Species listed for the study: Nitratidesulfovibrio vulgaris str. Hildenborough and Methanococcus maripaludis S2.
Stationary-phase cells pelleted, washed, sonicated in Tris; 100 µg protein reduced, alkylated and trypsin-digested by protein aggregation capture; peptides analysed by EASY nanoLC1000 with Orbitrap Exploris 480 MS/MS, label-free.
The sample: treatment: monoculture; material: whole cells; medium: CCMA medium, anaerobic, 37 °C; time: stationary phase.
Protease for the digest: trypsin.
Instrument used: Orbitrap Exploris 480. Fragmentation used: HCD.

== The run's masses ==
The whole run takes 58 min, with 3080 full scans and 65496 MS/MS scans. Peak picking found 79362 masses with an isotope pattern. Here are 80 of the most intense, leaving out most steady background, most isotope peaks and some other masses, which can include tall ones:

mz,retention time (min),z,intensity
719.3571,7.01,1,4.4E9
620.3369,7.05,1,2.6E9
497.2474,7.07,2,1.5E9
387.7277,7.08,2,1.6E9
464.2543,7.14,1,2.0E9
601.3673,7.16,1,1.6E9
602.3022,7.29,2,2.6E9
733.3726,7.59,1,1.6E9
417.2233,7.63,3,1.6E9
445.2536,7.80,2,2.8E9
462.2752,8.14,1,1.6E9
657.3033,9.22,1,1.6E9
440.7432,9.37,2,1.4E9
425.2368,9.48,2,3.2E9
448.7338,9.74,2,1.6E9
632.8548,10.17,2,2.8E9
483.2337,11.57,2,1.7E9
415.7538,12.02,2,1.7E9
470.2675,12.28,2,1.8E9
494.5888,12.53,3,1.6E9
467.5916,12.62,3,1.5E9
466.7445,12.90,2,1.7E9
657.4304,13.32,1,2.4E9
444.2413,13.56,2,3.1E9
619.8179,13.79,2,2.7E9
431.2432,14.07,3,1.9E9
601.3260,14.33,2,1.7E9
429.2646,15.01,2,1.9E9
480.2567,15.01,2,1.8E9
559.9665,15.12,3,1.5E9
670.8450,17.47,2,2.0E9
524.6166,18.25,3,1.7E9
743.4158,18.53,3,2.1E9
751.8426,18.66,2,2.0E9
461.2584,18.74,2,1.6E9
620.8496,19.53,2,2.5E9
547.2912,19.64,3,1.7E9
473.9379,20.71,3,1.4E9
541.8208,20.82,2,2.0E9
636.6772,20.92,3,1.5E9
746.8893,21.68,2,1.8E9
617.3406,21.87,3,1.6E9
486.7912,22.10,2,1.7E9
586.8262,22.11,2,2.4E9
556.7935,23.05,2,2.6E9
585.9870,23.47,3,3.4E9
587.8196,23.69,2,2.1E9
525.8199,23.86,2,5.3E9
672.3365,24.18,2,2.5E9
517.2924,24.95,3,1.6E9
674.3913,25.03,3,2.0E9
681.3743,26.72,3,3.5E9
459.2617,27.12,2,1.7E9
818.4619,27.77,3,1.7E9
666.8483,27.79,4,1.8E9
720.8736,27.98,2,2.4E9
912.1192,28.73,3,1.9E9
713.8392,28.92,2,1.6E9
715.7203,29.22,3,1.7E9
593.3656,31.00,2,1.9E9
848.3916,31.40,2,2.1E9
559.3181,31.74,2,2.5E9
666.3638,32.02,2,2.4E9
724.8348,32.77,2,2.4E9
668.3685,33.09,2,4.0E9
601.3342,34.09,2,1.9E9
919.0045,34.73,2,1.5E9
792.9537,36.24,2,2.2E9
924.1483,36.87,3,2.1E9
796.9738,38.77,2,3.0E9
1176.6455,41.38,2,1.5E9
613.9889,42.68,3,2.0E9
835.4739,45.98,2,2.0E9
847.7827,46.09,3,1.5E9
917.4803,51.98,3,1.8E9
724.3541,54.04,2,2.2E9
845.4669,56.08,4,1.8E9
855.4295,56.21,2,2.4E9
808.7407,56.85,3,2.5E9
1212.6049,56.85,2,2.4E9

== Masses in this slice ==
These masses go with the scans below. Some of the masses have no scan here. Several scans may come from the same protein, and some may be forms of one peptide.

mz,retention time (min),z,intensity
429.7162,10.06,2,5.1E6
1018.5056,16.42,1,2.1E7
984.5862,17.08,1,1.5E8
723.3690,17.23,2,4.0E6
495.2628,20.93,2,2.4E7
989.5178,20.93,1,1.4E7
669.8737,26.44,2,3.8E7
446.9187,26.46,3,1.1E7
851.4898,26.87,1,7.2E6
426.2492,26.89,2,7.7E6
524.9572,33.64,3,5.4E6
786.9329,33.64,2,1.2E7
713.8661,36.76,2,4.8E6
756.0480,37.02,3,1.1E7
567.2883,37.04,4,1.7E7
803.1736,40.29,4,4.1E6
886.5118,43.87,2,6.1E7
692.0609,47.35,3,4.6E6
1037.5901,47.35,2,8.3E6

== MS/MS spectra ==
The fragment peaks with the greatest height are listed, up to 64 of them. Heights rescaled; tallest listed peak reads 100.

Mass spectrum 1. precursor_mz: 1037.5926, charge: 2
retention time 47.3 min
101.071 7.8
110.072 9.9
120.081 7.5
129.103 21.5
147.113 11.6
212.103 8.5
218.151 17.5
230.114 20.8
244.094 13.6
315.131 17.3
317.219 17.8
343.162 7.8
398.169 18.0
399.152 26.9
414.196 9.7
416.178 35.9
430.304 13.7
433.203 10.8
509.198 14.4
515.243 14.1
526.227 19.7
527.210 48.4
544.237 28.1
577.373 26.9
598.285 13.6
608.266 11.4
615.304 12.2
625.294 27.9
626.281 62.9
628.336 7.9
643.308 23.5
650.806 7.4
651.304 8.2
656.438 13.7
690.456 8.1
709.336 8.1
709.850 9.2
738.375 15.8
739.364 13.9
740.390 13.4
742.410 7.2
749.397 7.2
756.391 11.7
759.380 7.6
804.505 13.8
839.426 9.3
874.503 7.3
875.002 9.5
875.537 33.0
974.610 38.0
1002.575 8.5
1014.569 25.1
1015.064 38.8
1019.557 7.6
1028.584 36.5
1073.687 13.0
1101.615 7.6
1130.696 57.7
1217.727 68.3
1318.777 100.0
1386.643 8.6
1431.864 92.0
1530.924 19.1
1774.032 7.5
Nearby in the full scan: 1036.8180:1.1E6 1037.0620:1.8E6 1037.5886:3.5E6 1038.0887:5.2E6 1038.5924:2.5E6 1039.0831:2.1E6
Candidates, best first:
- QTADQVLTSGVVANIFLVAK (probable)
Ions assigned: 147.113 is y1, 218.151 is y2, 317.219 is y3, 430.304 is y4, 577.373 is y5, 690.456 is y6, 804.505 is y7, 875.537 is y8, 974.610 is y9, 1130.696 is y11, 1217.727 is y12, 1318.777 is y13, 1431.864 is y14, 1530.924 is y15, 1774.032 is y17, 230.114 is b2, 416.178 is b4, 544.237 is b5, 643.308 is b6, 756.391 is b7, 129.103 is y1-H2O, 212.103 is b2-H2O, 398.169 is b4-H2O, 399.152 is b4-NH3, 526.227 is b5-H2O, 527.210 is b5-NH3, 625.294 is b6-H2O, 626.281 is b6-NH3, 738.375 is b7-H2O, 739.364 is b7-NH3, 839.426 is b8-H2O, 101.071 is a1, 1028.584 is prec-H2O^2+, 244.094 is int. DQ, 315.131 is int. ADQ, 343.162 is int. DQV, 120.081 is imm(F)

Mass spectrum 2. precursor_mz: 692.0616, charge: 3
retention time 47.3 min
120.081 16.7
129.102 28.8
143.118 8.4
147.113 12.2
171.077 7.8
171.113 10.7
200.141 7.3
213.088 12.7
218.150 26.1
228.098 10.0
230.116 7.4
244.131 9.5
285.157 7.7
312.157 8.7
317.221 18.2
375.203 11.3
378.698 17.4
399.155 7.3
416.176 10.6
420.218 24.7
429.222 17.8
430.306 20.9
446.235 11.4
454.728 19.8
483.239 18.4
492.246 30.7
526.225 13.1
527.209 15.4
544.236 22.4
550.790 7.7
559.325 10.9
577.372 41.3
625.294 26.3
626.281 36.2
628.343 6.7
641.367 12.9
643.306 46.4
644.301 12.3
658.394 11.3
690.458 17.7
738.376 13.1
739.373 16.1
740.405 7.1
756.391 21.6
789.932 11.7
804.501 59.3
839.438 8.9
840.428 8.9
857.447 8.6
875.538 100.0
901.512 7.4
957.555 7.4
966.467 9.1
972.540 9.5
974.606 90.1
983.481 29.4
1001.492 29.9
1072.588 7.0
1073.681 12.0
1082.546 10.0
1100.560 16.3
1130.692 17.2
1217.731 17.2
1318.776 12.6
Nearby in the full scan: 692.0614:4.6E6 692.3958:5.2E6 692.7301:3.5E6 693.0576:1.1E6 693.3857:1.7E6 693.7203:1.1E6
The same neutral mass as scan 1, in a different charge state and at about the same time. The peaks in common include scan 1's y5, y6, y7, y8, y9, y11, y12 and y13.
Candidates, best first:
- QTADQVLTSGVVANIFLVAK (secure)
Ions assigned: 147.113 is y1, 218.150 is y2, 317.221 is y3, 430.306 is y4, 577.372 is y5, 690.458 is y6, 804.501 is y7, 875.538 is y8, 974.606 is y9, 1073.681 is y10, 1130.692 is y11, 1217.731 is y12, 1318.776 is y13, 230.116 is b2, 416.176 is b4, 544.236 is b5, 643.306 is b6, 756.391 is b7, 857.447 is b8, 1001.492 is b10, 1100.560 is b11, 129.102 is y1-H2O, 200.141 is y2-H2O, 213.088 is b2-NH3, 399.155 is b4-NH3, 526.225 is b5-H2O, 527.209 is b5-NH3, 625.294 is b6-H2O, 626.281 is b6-NH3, 738.376 is b7-H2O, 739.373 is b7-NH3, 839.438 is b8-H2O, 983.481 is b10-H2O, 1082.546 is b11-H2O, 143.118 is int. VA-CO, 171.113 is int. VA, 244.131 is int. SGV, 285.157 is int. VAN, 375.203 is int. NIF, 120.081 is imm(F)

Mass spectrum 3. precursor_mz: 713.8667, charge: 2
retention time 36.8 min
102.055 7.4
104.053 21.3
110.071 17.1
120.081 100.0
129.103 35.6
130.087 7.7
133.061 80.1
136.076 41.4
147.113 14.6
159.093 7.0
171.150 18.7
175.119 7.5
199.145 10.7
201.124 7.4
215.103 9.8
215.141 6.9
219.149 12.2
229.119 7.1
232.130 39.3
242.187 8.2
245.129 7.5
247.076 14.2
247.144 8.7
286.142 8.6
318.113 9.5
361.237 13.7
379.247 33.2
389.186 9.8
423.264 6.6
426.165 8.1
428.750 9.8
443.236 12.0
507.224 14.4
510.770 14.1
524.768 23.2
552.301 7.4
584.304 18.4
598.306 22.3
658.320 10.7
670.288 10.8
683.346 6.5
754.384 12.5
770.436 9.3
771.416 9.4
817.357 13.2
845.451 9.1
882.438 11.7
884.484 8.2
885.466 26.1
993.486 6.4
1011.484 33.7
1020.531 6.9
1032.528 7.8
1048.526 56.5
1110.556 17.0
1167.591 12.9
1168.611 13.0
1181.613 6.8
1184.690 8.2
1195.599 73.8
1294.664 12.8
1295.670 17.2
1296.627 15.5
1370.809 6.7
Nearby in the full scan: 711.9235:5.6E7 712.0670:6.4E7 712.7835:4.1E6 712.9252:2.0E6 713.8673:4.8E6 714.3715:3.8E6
Candidates, best first:
- KLHPFFDYFVN (secure)
Ions assigned: 133.061 is y1, 232.130 is y2, 242.187 is b2, 379.247 is b3, 770.436 is b6, 885.466 is b7, 443.236 is b7^2+, 1048.526 is b8, 524.768 is b8^2+, 1195.599 is b9, 598.306 is b9^2+, 1294.664 is b10, 215.103 is y2-NH3, 361.237 is b3-H2O, 1020.531 is a8, 219.149 is int. FV-CO, 245.129 is int. PF, 247.144 is int. FV, 426.165 is int. FDY, 507.224 is int. PFFD, 670.288 is int. PFFDY, 817.357 is int. PFFDYF, 110.071 is imm(H), 120.081 is imm(F), 136.076 is imm(Y), 1295.670 is b10 13C

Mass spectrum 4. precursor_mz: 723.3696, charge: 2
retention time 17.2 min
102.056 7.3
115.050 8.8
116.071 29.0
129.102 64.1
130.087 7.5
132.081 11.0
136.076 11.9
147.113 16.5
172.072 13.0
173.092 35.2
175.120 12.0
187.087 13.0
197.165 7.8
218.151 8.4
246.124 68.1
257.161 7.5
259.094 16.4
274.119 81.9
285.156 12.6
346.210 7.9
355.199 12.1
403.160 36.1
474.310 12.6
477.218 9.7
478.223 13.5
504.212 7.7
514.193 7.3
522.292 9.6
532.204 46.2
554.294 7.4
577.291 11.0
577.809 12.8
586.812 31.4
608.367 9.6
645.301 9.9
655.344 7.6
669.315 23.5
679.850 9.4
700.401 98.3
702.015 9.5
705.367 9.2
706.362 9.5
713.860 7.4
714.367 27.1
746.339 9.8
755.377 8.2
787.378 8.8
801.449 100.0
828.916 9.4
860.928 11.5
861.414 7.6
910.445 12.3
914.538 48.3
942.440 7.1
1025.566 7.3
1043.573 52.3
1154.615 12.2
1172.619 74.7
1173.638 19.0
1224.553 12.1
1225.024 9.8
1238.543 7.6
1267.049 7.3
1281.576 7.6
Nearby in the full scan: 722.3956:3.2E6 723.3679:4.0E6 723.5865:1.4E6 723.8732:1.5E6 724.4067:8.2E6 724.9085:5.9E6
Candidates, best first:
- SWEEITPEKQAK (secure)
Ions assigned: 147.113 is y1, 218.151 is y2, 346.210 is y3, 474.310 is y4, 700.401 is y6, 801.449 is y7, 914.538 is y8, 1043.573 is y9, 522.292 is y9^2+, 1172.619 is y10, 586.812 is y10^2+, 679.850 is y11^2+, 274.119 is b2, 403.160 is b3, 532.204 is b4, 645.301 is b5, 746.339 is b6, 129.102 is y1-H2O, 130.087 is y1-NH3, 1025.566 is y9-H2O, 1154.615 is y10-H2O, 577.809 is y10-H2O^2+, 514.193 is b4-H2O, 246.124 is a2, 504.212 is a4, 714.367 is prec-H2O^2+, 257.161 is int. KQ, 259.094 is int. EE, 355.199 is int. PEK, 554.294 is int. PEKQA, 102.056 is imm(E)

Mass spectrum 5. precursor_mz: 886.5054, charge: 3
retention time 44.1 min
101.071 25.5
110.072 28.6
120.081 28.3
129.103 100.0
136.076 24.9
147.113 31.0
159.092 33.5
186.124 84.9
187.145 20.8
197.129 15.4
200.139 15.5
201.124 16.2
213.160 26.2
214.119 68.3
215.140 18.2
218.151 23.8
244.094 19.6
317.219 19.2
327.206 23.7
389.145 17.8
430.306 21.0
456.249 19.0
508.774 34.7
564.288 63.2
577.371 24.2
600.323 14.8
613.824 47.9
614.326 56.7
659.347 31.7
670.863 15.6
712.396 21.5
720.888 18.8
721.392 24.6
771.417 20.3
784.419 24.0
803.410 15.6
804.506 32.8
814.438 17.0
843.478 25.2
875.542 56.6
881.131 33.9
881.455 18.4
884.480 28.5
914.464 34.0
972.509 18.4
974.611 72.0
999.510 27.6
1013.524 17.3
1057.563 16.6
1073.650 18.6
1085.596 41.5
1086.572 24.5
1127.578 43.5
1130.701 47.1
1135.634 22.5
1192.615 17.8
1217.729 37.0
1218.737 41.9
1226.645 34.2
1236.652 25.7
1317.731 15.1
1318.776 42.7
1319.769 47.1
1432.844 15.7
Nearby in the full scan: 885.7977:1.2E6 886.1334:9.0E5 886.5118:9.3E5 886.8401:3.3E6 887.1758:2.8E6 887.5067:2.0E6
Compared with scan 1, the neutral mass is about 583.32 Da heavier. Recurring here: scan 1's y4, y5, y7, y8, y9, y11, y12 and y13. Shifted by that mass: that scan's b4 to 999.510 (b9 here), b5 to 1127.578 (b10 here), b6 to 1226.645 (b11 here).
Candidates, best first:
- NVLEKQTADQVLTSGVVANIFLVAK (secure)
Ions assigned: 147.113 is y1, 218.151 is y2, 317.219 is y3, 430.306 is y4, 577.371 is y5, 804.506 is y7, 875.542 is y8, 974.611 is y9, 1130.701 is y11, 1217.729 is y12, 1318.776 is y13, 214.119 is b2, 327.206 is b3, 456.249 is b4, 712.396 is b6, 884.480 is b8, 999.510 is b9, 1127.578 is b10, 564.288 is b10^2+, 1226.645 is b11, 613.824 is b11^2+, 720.888 is b13^2+, 129.103 is y1-H2O, 200.139 is y2-H2O, 201.124 is y2-NH3, 186.124 is a2, 187.145 is int. LT-CO, 197.129 is int. LT-H2O, 213.160 is int. VL, 215.140 is int. LT, 244.094 is int. DQ, 101.071 is imm(Q), 120.081 is imm(F), 614.326 is b11^2+ 13C, 721.392 is b13^2+ 13C, 1218.737 is y12 13C, 1319.769 is y13 13C

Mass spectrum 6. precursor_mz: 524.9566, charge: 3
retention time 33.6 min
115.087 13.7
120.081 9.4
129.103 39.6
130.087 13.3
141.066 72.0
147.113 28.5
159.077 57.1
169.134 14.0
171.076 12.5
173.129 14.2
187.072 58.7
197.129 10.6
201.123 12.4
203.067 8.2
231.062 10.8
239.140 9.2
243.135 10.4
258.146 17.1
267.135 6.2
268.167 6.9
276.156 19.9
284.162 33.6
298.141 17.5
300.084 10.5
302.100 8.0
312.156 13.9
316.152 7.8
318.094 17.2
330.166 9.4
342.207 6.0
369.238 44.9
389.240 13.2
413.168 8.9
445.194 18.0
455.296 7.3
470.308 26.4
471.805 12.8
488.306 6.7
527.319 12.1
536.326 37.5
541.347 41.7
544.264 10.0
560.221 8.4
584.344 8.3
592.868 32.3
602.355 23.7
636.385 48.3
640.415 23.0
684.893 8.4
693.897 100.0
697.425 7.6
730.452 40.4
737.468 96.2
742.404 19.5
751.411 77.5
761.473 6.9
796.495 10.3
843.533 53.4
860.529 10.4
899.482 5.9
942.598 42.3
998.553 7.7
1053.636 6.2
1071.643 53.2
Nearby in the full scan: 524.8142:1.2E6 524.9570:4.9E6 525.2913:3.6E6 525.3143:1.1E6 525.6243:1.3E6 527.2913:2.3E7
Candidates, best first:
- ADDSIEVLKNVLEK (secure)
Ions assigned: 147.113 is y1, 276.156 is y2, 389.240 is y3, 488.306 is y4, 602.355 is y5, 730.452 is y6, 843.533 is y7, 942.598 is y8, 471.805 is y8^2+, 1071.643 is y9, 536.326 is y9^2+, 592.868 is y10^2+, 636.385 is y11^2+, 693.897 is y12^2+, 751.411 is y13^2+, 187.072 is b2, 302.100 is b3, 129.103 is y1-H2O, 130.087 is y1-NH3, 258.146 is y2-H2O, 584.344 is y5-H2O, 1053.636 is y9-H2O, 527.319 is y9-H2O^2+, 684.893 is y12-H2O^2+, 742.404 is y13-H2O^2+, 159.077 is a2, 173.129 is int. SI-CO, 201.123 is int. SI, 203.067 is int. DS, 231.062 is int. DD, 243.135 is int. IE, 298.141 is int. DSI-H2O, 300.084 is int. DDS-H2O, 312.156 is int. SIE-H2O, 316.152 is int. DSI, 318.094 is int. DDS, 330.166 is int. SIE, 445.194 is int. DSIE, 455.296 is int. VLKN

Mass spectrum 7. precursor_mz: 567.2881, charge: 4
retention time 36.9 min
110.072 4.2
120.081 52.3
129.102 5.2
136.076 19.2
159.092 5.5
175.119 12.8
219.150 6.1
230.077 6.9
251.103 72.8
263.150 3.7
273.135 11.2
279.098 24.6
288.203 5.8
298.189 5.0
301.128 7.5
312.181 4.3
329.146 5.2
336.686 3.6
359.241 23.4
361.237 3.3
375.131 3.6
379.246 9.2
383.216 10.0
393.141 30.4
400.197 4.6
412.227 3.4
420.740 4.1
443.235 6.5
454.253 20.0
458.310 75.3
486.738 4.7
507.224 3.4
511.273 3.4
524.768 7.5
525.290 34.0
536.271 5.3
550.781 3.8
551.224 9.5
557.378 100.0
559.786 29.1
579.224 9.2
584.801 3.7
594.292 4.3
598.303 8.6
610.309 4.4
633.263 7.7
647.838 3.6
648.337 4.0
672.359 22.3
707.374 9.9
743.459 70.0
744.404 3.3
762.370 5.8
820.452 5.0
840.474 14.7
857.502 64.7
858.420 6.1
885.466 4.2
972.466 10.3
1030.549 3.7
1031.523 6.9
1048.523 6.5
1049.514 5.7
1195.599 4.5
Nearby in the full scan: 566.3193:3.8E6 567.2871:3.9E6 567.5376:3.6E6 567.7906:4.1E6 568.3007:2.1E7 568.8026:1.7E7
Relative to scan 3, this peptide measures about 839.40 Da heavier. Recurring here: that scan's b3, b7, b7^2+, b8, b8^2+, b9 and b9^2+. Shifted by that mass: scan 3's y1 to 972.466 (y9 here).
Candidates, best first:
- KLHPFFDYFVNDAFAAAHR (secure)
Ions assigned: 175.119 is y1, 312.181 is y2, 383.216 is y3, 454.253 is y4, 525.290 is y5, 263.150 is y5^2+, 672.359 is y6, 336.686 is y6^2+, 858.420 is y8, 972.466 is y9, 486.738 is y9^2+, 536.271 is y10^2+, 379.246 is b3, 885.466 is b7, 443.235 is b7^2+, 1048.523 is b8, 524.768 is b8^2+, 1195.599 is b9, 598.303 is b9^2+, 647.838 is b10^2+, 762.370 is b12^2+, 361.237 is b3-H2O, 329.146 is int. VND, 507.224 is int. PFFD, 110.072 is imm(H), 120.081 is imm(F), 136.076 is imm(Y), 648.337 is b10^2+ 13C

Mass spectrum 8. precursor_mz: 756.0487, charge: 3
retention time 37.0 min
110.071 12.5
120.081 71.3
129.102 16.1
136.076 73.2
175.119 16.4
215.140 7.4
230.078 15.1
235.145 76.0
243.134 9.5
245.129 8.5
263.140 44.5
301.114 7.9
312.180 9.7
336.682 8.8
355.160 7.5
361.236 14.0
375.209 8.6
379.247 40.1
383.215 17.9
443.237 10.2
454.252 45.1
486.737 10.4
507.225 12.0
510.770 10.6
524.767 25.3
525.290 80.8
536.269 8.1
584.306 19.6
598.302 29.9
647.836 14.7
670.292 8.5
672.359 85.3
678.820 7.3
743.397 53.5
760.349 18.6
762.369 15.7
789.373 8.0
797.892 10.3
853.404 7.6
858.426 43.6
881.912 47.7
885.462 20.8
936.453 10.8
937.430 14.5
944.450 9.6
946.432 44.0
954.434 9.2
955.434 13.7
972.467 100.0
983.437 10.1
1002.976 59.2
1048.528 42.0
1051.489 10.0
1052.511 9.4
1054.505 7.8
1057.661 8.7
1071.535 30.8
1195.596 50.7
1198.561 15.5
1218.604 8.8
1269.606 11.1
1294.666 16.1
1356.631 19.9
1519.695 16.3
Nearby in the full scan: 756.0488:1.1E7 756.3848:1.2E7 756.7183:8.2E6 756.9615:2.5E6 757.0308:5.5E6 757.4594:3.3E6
Same neutral mass as scan 7, at another charge and at about the same time. Shared peaks include scan 7's y4, y5, y6, y6^2+, y8, y9, y9^2+ and y10^2+.
Candidates, best first:
- KLHPFFDYFVNDAFAAAHR (secure)
Ions assigned: 175.119 is y1, 312.180 is y2, 383.215 is y3, 454.252 is y4, 525.290 is y5, 672.359 is y6, 336.682 is y6^2+, 743.397 is y7, 858.426 is y8, 972.467 is y9, 486.737 is y9^2+, 1071.535 is y10, 536.269 is y10^2+, 1218.604 is y11, 944.450 is y16^2+, 379.247 is b3, 885.462 is b7, 443.237 is b7^2+, 1048.528 is b8, 524.767 is b8^2+, 1195.596 is b9, 598.302 is b9^2+, 1294.666 is b10, 647.836 is b10^2+, 762.369 is b12^2+, 797.892 is b13^2+, 955.434 is y9-NH3, 1054.505 is y10-NH3, 361.236 is b3-H2O, 789.373 is b13-NH3^2+, 230.078 is int. ND, 245.129 is int. PF, 301.114 is int. NDA, 507.225 is int. PFFD, 670.292 is int. PFFDY, 110.071 is imm(H), 120.081 is imm(F), 136.076 is imm(Y)

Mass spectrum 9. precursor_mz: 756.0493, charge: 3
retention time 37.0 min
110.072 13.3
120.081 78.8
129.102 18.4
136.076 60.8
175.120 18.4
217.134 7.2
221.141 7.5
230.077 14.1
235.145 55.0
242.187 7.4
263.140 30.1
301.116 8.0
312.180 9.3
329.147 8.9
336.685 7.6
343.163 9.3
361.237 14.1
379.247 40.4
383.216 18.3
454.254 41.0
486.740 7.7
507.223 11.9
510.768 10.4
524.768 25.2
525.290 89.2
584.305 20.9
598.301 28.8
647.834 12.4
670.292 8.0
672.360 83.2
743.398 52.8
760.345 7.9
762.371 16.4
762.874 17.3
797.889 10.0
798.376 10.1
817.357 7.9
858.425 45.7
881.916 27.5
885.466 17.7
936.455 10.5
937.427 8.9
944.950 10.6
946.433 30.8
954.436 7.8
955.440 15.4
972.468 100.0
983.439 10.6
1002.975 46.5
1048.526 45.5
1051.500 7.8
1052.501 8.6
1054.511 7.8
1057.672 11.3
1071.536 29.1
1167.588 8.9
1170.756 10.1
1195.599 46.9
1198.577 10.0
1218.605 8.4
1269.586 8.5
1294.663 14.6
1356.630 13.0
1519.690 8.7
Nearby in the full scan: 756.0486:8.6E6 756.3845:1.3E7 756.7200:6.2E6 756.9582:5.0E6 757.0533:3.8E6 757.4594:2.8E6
Same precursor as scan 8 and at about the same time. Recurring here: scan 8's y6, y6^2+, y7, y8, y9, y9^2+, y10 and y11.
Candidates, best first:
- KLHPFFDYFVNDAFAAAHR (secure)
Ions assigned: 175.120 is y1, 312.180 is y2, 383.216 is y3, 454.254 is y4, 525.290 is y5, 672.360 is y6, 336.685 is y6^2+, 743.398 is y7, 858.425 is y8, 972.468 is y9, 486.740 is y9^2+, 1071.536 is y10, 1218.605 is y11, 242.187 is b2, 379.247 is b3, 885.466 is b7, 1048.526 is b8, 524.768 is b8^2+, 1195.599 is b9, 598.301 is b9^2+, 1294.663 is b10, 647.834 is b10^2+, 762.371 is b12^2+, 797.889 is b13^2+, 955.440 is y9-NH3, 1054.511 is y10-NH3, 361.237 is b3-H2O, 301.116 is int. NDA, 329.147 is int. VND, 507.223 is int. PFFD, 670.292 is int. PFFDY, 817.357 is int. PFFDYF, 110.072 is imm(H), 120.081 is imm(F), 136.076 is imm(Y), 762.874 is b12^2+ 13C
Further peaks fit a co-eluting peptide: DGGIILINTLKDIK/2 at m/z 756.96, with 230.077 is b3, 343.163 is b4, 1057.672 is y9, 1170.756 is y10

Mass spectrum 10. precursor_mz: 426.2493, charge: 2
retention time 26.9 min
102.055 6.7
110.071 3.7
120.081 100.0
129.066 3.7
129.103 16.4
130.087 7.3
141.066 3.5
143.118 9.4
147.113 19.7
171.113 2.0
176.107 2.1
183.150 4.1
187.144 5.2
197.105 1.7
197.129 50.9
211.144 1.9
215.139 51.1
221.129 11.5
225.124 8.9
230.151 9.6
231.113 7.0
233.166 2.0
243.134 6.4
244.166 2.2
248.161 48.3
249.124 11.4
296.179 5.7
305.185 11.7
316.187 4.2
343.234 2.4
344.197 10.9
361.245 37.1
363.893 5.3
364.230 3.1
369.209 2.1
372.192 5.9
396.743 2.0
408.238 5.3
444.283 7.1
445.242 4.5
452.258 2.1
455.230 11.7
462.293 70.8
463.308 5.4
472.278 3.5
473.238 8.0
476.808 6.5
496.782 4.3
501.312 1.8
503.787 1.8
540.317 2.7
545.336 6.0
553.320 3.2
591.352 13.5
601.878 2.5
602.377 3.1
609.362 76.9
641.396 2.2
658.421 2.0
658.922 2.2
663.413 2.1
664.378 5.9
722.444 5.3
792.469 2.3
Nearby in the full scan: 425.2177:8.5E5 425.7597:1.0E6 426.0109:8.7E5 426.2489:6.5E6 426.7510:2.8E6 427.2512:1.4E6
Candidates, best first:
- ELFTLTK (secure)
Ions assigned: 147.113 is y1, 248.161 is y2, 361.245 is y3, 462.293 is y4, 609.362 is y5, 305.185 is y5^2+, 722.444 is y6, 243.134 is b2, 129.103 is y1-H2O, 130.087 is y1-NH3, 230.151 is y2-H2O, 343.234 is y3-H2O, 444.283 is y4-H2O, 591.352 is y5-H2O, 296.179 is y5-H2O^2+, 225.124 is b2-H2O, 372.192 is b3-H2O, 473.238 is b4-H2O, 102.055 is a1, 215.139 is a2, 221.129 is int. FT-CO, 231.113 is int. FT-H2O, 249.124 is int. FT, 316.187 is int. TLT, 120.081 is imm(F)

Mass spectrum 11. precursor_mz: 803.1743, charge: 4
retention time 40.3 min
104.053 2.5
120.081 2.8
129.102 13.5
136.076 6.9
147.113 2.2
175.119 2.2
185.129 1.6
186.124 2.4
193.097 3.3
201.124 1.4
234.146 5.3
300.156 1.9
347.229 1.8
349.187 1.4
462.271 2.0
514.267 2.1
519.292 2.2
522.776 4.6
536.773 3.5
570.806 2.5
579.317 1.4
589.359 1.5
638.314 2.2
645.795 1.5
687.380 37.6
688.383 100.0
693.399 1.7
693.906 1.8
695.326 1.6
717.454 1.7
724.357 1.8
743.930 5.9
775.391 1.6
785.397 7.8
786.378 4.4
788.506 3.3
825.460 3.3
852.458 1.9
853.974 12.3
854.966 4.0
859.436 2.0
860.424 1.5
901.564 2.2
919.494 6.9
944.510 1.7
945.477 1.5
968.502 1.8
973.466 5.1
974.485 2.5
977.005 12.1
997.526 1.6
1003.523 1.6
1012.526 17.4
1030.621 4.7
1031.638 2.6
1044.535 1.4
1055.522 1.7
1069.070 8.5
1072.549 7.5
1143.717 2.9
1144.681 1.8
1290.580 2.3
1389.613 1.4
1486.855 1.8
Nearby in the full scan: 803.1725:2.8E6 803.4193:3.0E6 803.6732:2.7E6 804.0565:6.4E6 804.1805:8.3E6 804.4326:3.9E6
Candidates, best first:
- GYKIGPNENVIADMGYTNQIEIAKELISK as its M+1 isotope (probable)
Ions assigned: 147.113 is y1, 234.146 is y2, 347.229 is y3, 589.359 is y5, 717.454 is y6, 901.564 is y8, 1030.621 is y9, 1143.717 is y10, 693.399 is y12^2+, 1486.855 is y13, 743.930 is y13^2+, 825.460 is y14^2+, 853.974 is y15^2+, 919.494 is y16^2+, 977.005 is y17^2+, 1012.526 is y18^2+, 1069.070 is y19^2+, 349.187 is b3, 462.271 is b4, 519.292 is b5, 859.436 is b8, 973.466 is b9, 1072.549 is b10, 536.773 is b10^2+, 129.102 is y1-H2O, 968.502 is y17-NH3^2+, 1003.523 is y18-H2O^2+, 1055.522 is b10-NH3, 193.097 is a2, 945.477 is a9, 300.156 is int. IAD, 104.053 is imm(M), 136.076 is imm(Y), 693.906 is y12^2+ 13C

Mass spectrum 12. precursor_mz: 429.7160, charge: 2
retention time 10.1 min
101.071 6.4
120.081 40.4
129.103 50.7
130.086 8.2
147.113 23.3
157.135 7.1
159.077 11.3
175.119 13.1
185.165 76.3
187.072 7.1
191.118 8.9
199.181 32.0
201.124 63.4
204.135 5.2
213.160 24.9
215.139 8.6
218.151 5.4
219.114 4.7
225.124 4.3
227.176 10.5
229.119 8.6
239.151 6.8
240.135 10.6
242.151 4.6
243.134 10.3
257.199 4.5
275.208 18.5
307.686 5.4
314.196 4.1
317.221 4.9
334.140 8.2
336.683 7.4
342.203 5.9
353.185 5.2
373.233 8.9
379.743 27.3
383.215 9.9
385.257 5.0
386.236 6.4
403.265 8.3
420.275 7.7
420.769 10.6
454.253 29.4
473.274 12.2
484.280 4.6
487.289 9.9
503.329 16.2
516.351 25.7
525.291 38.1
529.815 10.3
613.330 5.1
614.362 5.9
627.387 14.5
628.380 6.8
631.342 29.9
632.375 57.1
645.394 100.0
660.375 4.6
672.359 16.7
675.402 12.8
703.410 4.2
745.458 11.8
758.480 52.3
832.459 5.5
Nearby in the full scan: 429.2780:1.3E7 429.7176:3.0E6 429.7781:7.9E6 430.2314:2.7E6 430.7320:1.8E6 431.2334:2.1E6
Against scan 7, the neutral mass is about 1407.71 Da lighter. Shared peaks include scan 7's y1, y3, y4, y5, y6 and y6^2+.
Candidates, best first:
- DAFAAAHR (secure)
Ions assigned: 175.119 is y1, 383.215 is y3, 454.253 is y4, 525.291 is y5, 672.359 is y6, 336.683 is y6^2+, 187.072 is b2, 334.140 is b3, 219.114 is y4-NH3^2+, 159.077 is a2, 120.081 is imm(F)

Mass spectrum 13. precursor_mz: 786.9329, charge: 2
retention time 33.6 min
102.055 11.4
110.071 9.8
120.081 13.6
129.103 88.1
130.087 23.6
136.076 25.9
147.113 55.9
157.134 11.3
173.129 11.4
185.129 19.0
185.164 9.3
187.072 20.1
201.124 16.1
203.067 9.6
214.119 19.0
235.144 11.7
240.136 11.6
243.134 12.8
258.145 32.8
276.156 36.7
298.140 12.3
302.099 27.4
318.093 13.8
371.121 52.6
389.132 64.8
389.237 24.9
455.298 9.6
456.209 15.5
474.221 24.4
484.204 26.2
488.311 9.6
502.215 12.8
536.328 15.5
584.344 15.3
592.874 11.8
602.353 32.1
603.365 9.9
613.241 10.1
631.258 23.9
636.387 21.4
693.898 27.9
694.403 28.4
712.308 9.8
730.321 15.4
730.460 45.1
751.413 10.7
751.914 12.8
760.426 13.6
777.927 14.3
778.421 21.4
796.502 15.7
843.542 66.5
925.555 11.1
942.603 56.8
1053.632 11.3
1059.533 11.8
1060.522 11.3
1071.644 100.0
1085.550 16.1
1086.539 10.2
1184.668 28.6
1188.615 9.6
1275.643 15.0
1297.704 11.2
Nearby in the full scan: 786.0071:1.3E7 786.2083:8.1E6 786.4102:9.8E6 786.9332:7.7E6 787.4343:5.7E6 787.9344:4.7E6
The same neutral mass as scan 6, at another charge and at about the same time. The peaks in common include scan 6's y5, y8, y9, y9^2+, y10^2+, y11^2+, y12^2+ and y13^2+.
Candidates, best first:
- ADDSIEVLKNVLEK (secure)
Ions assigned: 147.113 is y1, 276.156 is y2, 389.237 is y3, 488.311 is y4, 602.353 is y5, 942.603 is y8, 1071.644 is y9, 536.328 is y9^2+, 592.874 is y10^2+, 636.387 is y11^2+, 693.898 is y12^2+, 751.413 is y13^2+, 187.072 is b2, 302.099 is b3, 389.132 is b4, 502.215 is b5, 631.258 is b6, 730.321 is b7, 1085.550 is b10, 1297.704 is b12, 129.103 is y1-H2O, 130.087 is y1-NH3, 258.145 is y2-H2O, 584.344 is y5-H2O, 1053.632 is y9-H2O, 371.121 is b4-H2O, 484.204 is b5-H2O, 474.221 is a5, 777.927 is prec-H2O^2+, 778.421 is prec-NH3^2+, 173.129 is int. SI-CO, 201.124 is int. SI, 203.067 is int. DS, 214.119 is int. NV, 243.134 is int. IE, 318.093 is int. DDS, 455.298 is int. VLKN, 102.055 is imm(E), 694.403 is y12^2+ 13C, 751.914 is y13^2+ 13C

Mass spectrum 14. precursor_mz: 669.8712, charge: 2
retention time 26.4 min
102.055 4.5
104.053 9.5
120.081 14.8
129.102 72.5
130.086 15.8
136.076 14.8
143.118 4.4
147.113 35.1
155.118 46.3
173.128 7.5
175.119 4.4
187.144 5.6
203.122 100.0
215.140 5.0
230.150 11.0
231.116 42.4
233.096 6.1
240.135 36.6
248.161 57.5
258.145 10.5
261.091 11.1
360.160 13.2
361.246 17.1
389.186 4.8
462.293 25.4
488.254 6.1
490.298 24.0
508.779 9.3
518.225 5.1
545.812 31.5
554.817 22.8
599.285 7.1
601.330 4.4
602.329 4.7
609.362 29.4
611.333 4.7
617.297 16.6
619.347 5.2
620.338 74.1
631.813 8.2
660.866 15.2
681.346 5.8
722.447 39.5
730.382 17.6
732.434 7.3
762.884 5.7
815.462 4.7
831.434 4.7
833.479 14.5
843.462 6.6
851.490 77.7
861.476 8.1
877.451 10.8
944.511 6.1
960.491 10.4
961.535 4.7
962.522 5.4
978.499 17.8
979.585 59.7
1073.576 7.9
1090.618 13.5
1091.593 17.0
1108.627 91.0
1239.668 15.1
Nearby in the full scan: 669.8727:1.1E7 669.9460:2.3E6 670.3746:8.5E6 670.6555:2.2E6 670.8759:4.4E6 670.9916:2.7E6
Compared with scan 10, the neutral mass is about 487.24 Da heavier. Recurring here: that scan's y1, y2, y3, y4, y5 and y6. Shifted by that mass: scan 10's b2 to 730.382 (b6 here).
Candidates, best first:
- VMEKELFTLTK (secure)
Ions assigned: 147.113 is y1, 248.161 is y2, 361.246 is y3, 462.293 is y4, 609.362 is y5, 722.447 is y6, 851.490 is y7, 979.585 is y8, 490.298 is y8^2+, 1108.627 is y9, 554.817 is y9^2+, 1239.668 is y10, 620.338 is y10^2+, 231.116 is b2, 360.160 is b3, 488.254 is b4, 617.297 is b5, 730.382 is b6, 877.451 is b7, 978.499 is b8, 1091.593 is b9, 129.102 is y1-H2O, 130.086 is y1-NH3, 230.150 is y2-H2O, 833.479 is y7-H2O, 1090.618 is y9-H2O, 545.812 is y9-H2O^2+, 611.333 is y10-H2O^2+, 599.285 is b5-H2O, 960.491 is b8-H2O, 1073.576 is b9-H2O, 203.122 is a2, 660.866 is prec-H2O^2+, 187.144 is int. TL-CO, 215.140 is int. TL, 233.096 is int. ME-CO, 240.135 is int. EK-H2O, 258.145 is int. EK, 261.091 is int. ME, 389.186 is int. MEK, 102.055 is imm(E), 104.053 is imm(M), 120.081 is imm(F)

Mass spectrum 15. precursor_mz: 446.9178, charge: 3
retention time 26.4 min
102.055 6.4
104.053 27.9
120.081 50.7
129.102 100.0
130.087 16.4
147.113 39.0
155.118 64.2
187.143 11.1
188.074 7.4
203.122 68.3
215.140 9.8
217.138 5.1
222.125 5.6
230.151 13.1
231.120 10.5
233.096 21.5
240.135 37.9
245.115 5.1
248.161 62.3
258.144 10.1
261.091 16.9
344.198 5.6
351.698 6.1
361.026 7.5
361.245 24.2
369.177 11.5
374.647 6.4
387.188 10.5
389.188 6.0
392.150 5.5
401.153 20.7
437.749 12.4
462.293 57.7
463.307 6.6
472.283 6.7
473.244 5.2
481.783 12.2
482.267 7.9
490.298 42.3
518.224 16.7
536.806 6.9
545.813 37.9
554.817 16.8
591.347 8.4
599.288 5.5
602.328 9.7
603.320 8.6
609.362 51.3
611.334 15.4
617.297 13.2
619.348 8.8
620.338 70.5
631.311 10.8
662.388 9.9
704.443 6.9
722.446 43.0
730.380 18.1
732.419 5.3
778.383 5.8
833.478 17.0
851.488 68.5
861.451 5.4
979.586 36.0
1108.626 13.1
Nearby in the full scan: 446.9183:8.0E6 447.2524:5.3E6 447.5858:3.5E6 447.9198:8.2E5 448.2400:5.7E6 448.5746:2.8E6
The same neutral mass as scan 14, in a different charge state and at about the same time. Shared peaks include scan 14's y5, y6, y7, y8, y8^2+, y9, y9^2+ and y10^2+.
Candidates, best first:
- VMEKELFTLTK (secure)
Ions assigned: 147.113 is y1, 248.161 is y2, 361.245 is y3, 462.293 is y4, 609.362 is y5, 722.446 is y6, 851.488 is y7, 979.586 is y8, 490.298 is y8^2+, 1108.626 is y9, 554.817 is y9^2+, 620.338 is y10^2+, 617.297 is b5, 730.380 is b6, 129.102 is y1-H2O, 130.087 is y1-NH3, 230.151 is y2-H2O, 591.347 is y5-H2O, 833.478 is y7-H2O, 481.783 is y8-NH3^2+, 545.813 is y9-H2O^2+, 611.334 is y10-H2O^2+, 599.288 is b5-H2O, 203.122 is a2, 187.143 is int. TL-CO, 215.140 is int. TL, 233.096 is int. ME-CO, 240.135 is int. EK-H2O, 258.144 is int. EK, 261.091 is int. ME, 369.177 is int. EKE-H2O, 387.188 is int. EKE, 389.188 is int. MEK, 102.055 is imm(E), 104.053 is imm(M), 120.081 is imm(F)

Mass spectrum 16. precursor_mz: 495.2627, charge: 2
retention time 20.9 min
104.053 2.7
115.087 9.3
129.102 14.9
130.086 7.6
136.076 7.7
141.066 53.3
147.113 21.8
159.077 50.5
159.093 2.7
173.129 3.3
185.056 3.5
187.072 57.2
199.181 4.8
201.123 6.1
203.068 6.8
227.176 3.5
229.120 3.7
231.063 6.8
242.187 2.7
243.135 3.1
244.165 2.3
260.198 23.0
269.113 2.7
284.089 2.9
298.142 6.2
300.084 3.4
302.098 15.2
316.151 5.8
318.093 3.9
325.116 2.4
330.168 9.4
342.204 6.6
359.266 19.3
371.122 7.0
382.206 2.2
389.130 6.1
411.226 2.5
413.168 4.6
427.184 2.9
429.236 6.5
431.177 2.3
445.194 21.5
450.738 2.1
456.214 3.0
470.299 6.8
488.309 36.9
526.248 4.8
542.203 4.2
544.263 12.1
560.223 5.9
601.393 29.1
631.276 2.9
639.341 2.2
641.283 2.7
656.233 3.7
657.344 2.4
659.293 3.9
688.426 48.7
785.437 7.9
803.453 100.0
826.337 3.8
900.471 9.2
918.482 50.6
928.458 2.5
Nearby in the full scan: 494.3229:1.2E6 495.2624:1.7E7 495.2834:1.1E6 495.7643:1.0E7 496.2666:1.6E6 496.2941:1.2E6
Compared with scan 6, this peptide measures about 583.34 Da lighter. Recurring here: scan 6's b2, b3 and y1. Shifted by that mass: scan 6's y7 to 260.198 (y2 here), y8 to 359.266 (y3 here), y9 to 488.309 (y4 here).
Candidates, best first:
- ADDSIEVLK (secure)
Ions assigned: 147.113 is y1, 260.198 is y2, 359.266 is y3, 488.309 is y4, 601.393 is y5, 688.426 is y6, 803.453 is y7, 918.482 is y8, 187.072 is b2, 302.098 is b3, 389.130 is b4, 129.102 is y1-H2O, 130.086 is y1-NH3, 242.187 is y2-H2O, 470.299 is y4-H2O, 785.437 is y7-H2O, 900.471 is y8-H2O, 450.738 is y8-H2O^2+, 284.089 is b3-H2O, 371.122 is b4-H2O, 159.077 is a2, 173.129 is int. SI-CO, 185.056 is int. DS-H2O, 201.123 is int. SI, 203.068 is int. DS, 229.120 is int. EV, 231.063 is int. DD, 243.135 is int. IE, 298.142 is int. DSI-H2O, 300.084 is int. DDS-H2O, 316.151 is int. DSI, 318.093 is int. DDS, 330.168 is int. SIE, 342.204 is int. IEV, 429.236 is int. SIEV, 431.177 is int. DDSI, 445.194 is int. DSIE

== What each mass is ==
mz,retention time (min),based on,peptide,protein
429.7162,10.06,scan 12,DAFAAAHR,pgk
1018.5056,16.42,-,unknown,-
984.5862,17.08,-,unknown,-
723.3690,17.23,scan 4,SWEEITPEKQAK,pgk
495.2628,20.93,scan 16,ADDSIEVLK,pgk
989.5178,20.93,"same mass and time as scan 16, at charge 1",ADDSIEVLK,pgk
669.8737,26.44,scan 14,VMEKELFTLTK,pgk
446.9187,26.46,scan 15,VMEKELFTLTK,pgk
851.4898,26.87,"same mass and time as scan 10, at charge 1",ELFTLTK,pgk
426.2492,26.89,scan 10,ELFTLTK,pgk
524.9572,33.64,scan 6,ADDSIEVLKNVLEK,pgk
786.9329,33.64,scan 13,ADDSIEVLKNVLEK,pgk
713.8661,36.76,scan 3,KLHPFFDYFVN,pgk
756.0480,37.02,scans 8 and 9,KLHPFFDYFVNDAFAAAHR,pgk
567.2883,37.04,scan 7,KLHPFFDYFVNDAFAAAHR,pgk
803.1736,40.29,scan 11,GYKIGPNENVIADMGYTNQIEIAKELISK as its M+1 isotope,-
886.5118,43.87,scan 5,NVLEKQTADQVLTSGVVANIFLVAK,pgk
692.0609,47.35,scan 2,QTADQVLTSGVVANIFLVAK,pgk
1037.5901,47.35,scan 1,QTADQVLTSGVVANIFLVAK,pgk

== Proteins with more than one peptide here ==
- Scans 1, 2, 3, 4, 5, 6, 7, 8, 9, 10, 12, 13, 14, 15 and 16: 10 peptides of Phosphoglycerate kinase (pgk, P62423). These scans cover residues 129-140, 146-164, 183-193 and 211-244 of its 414 residues.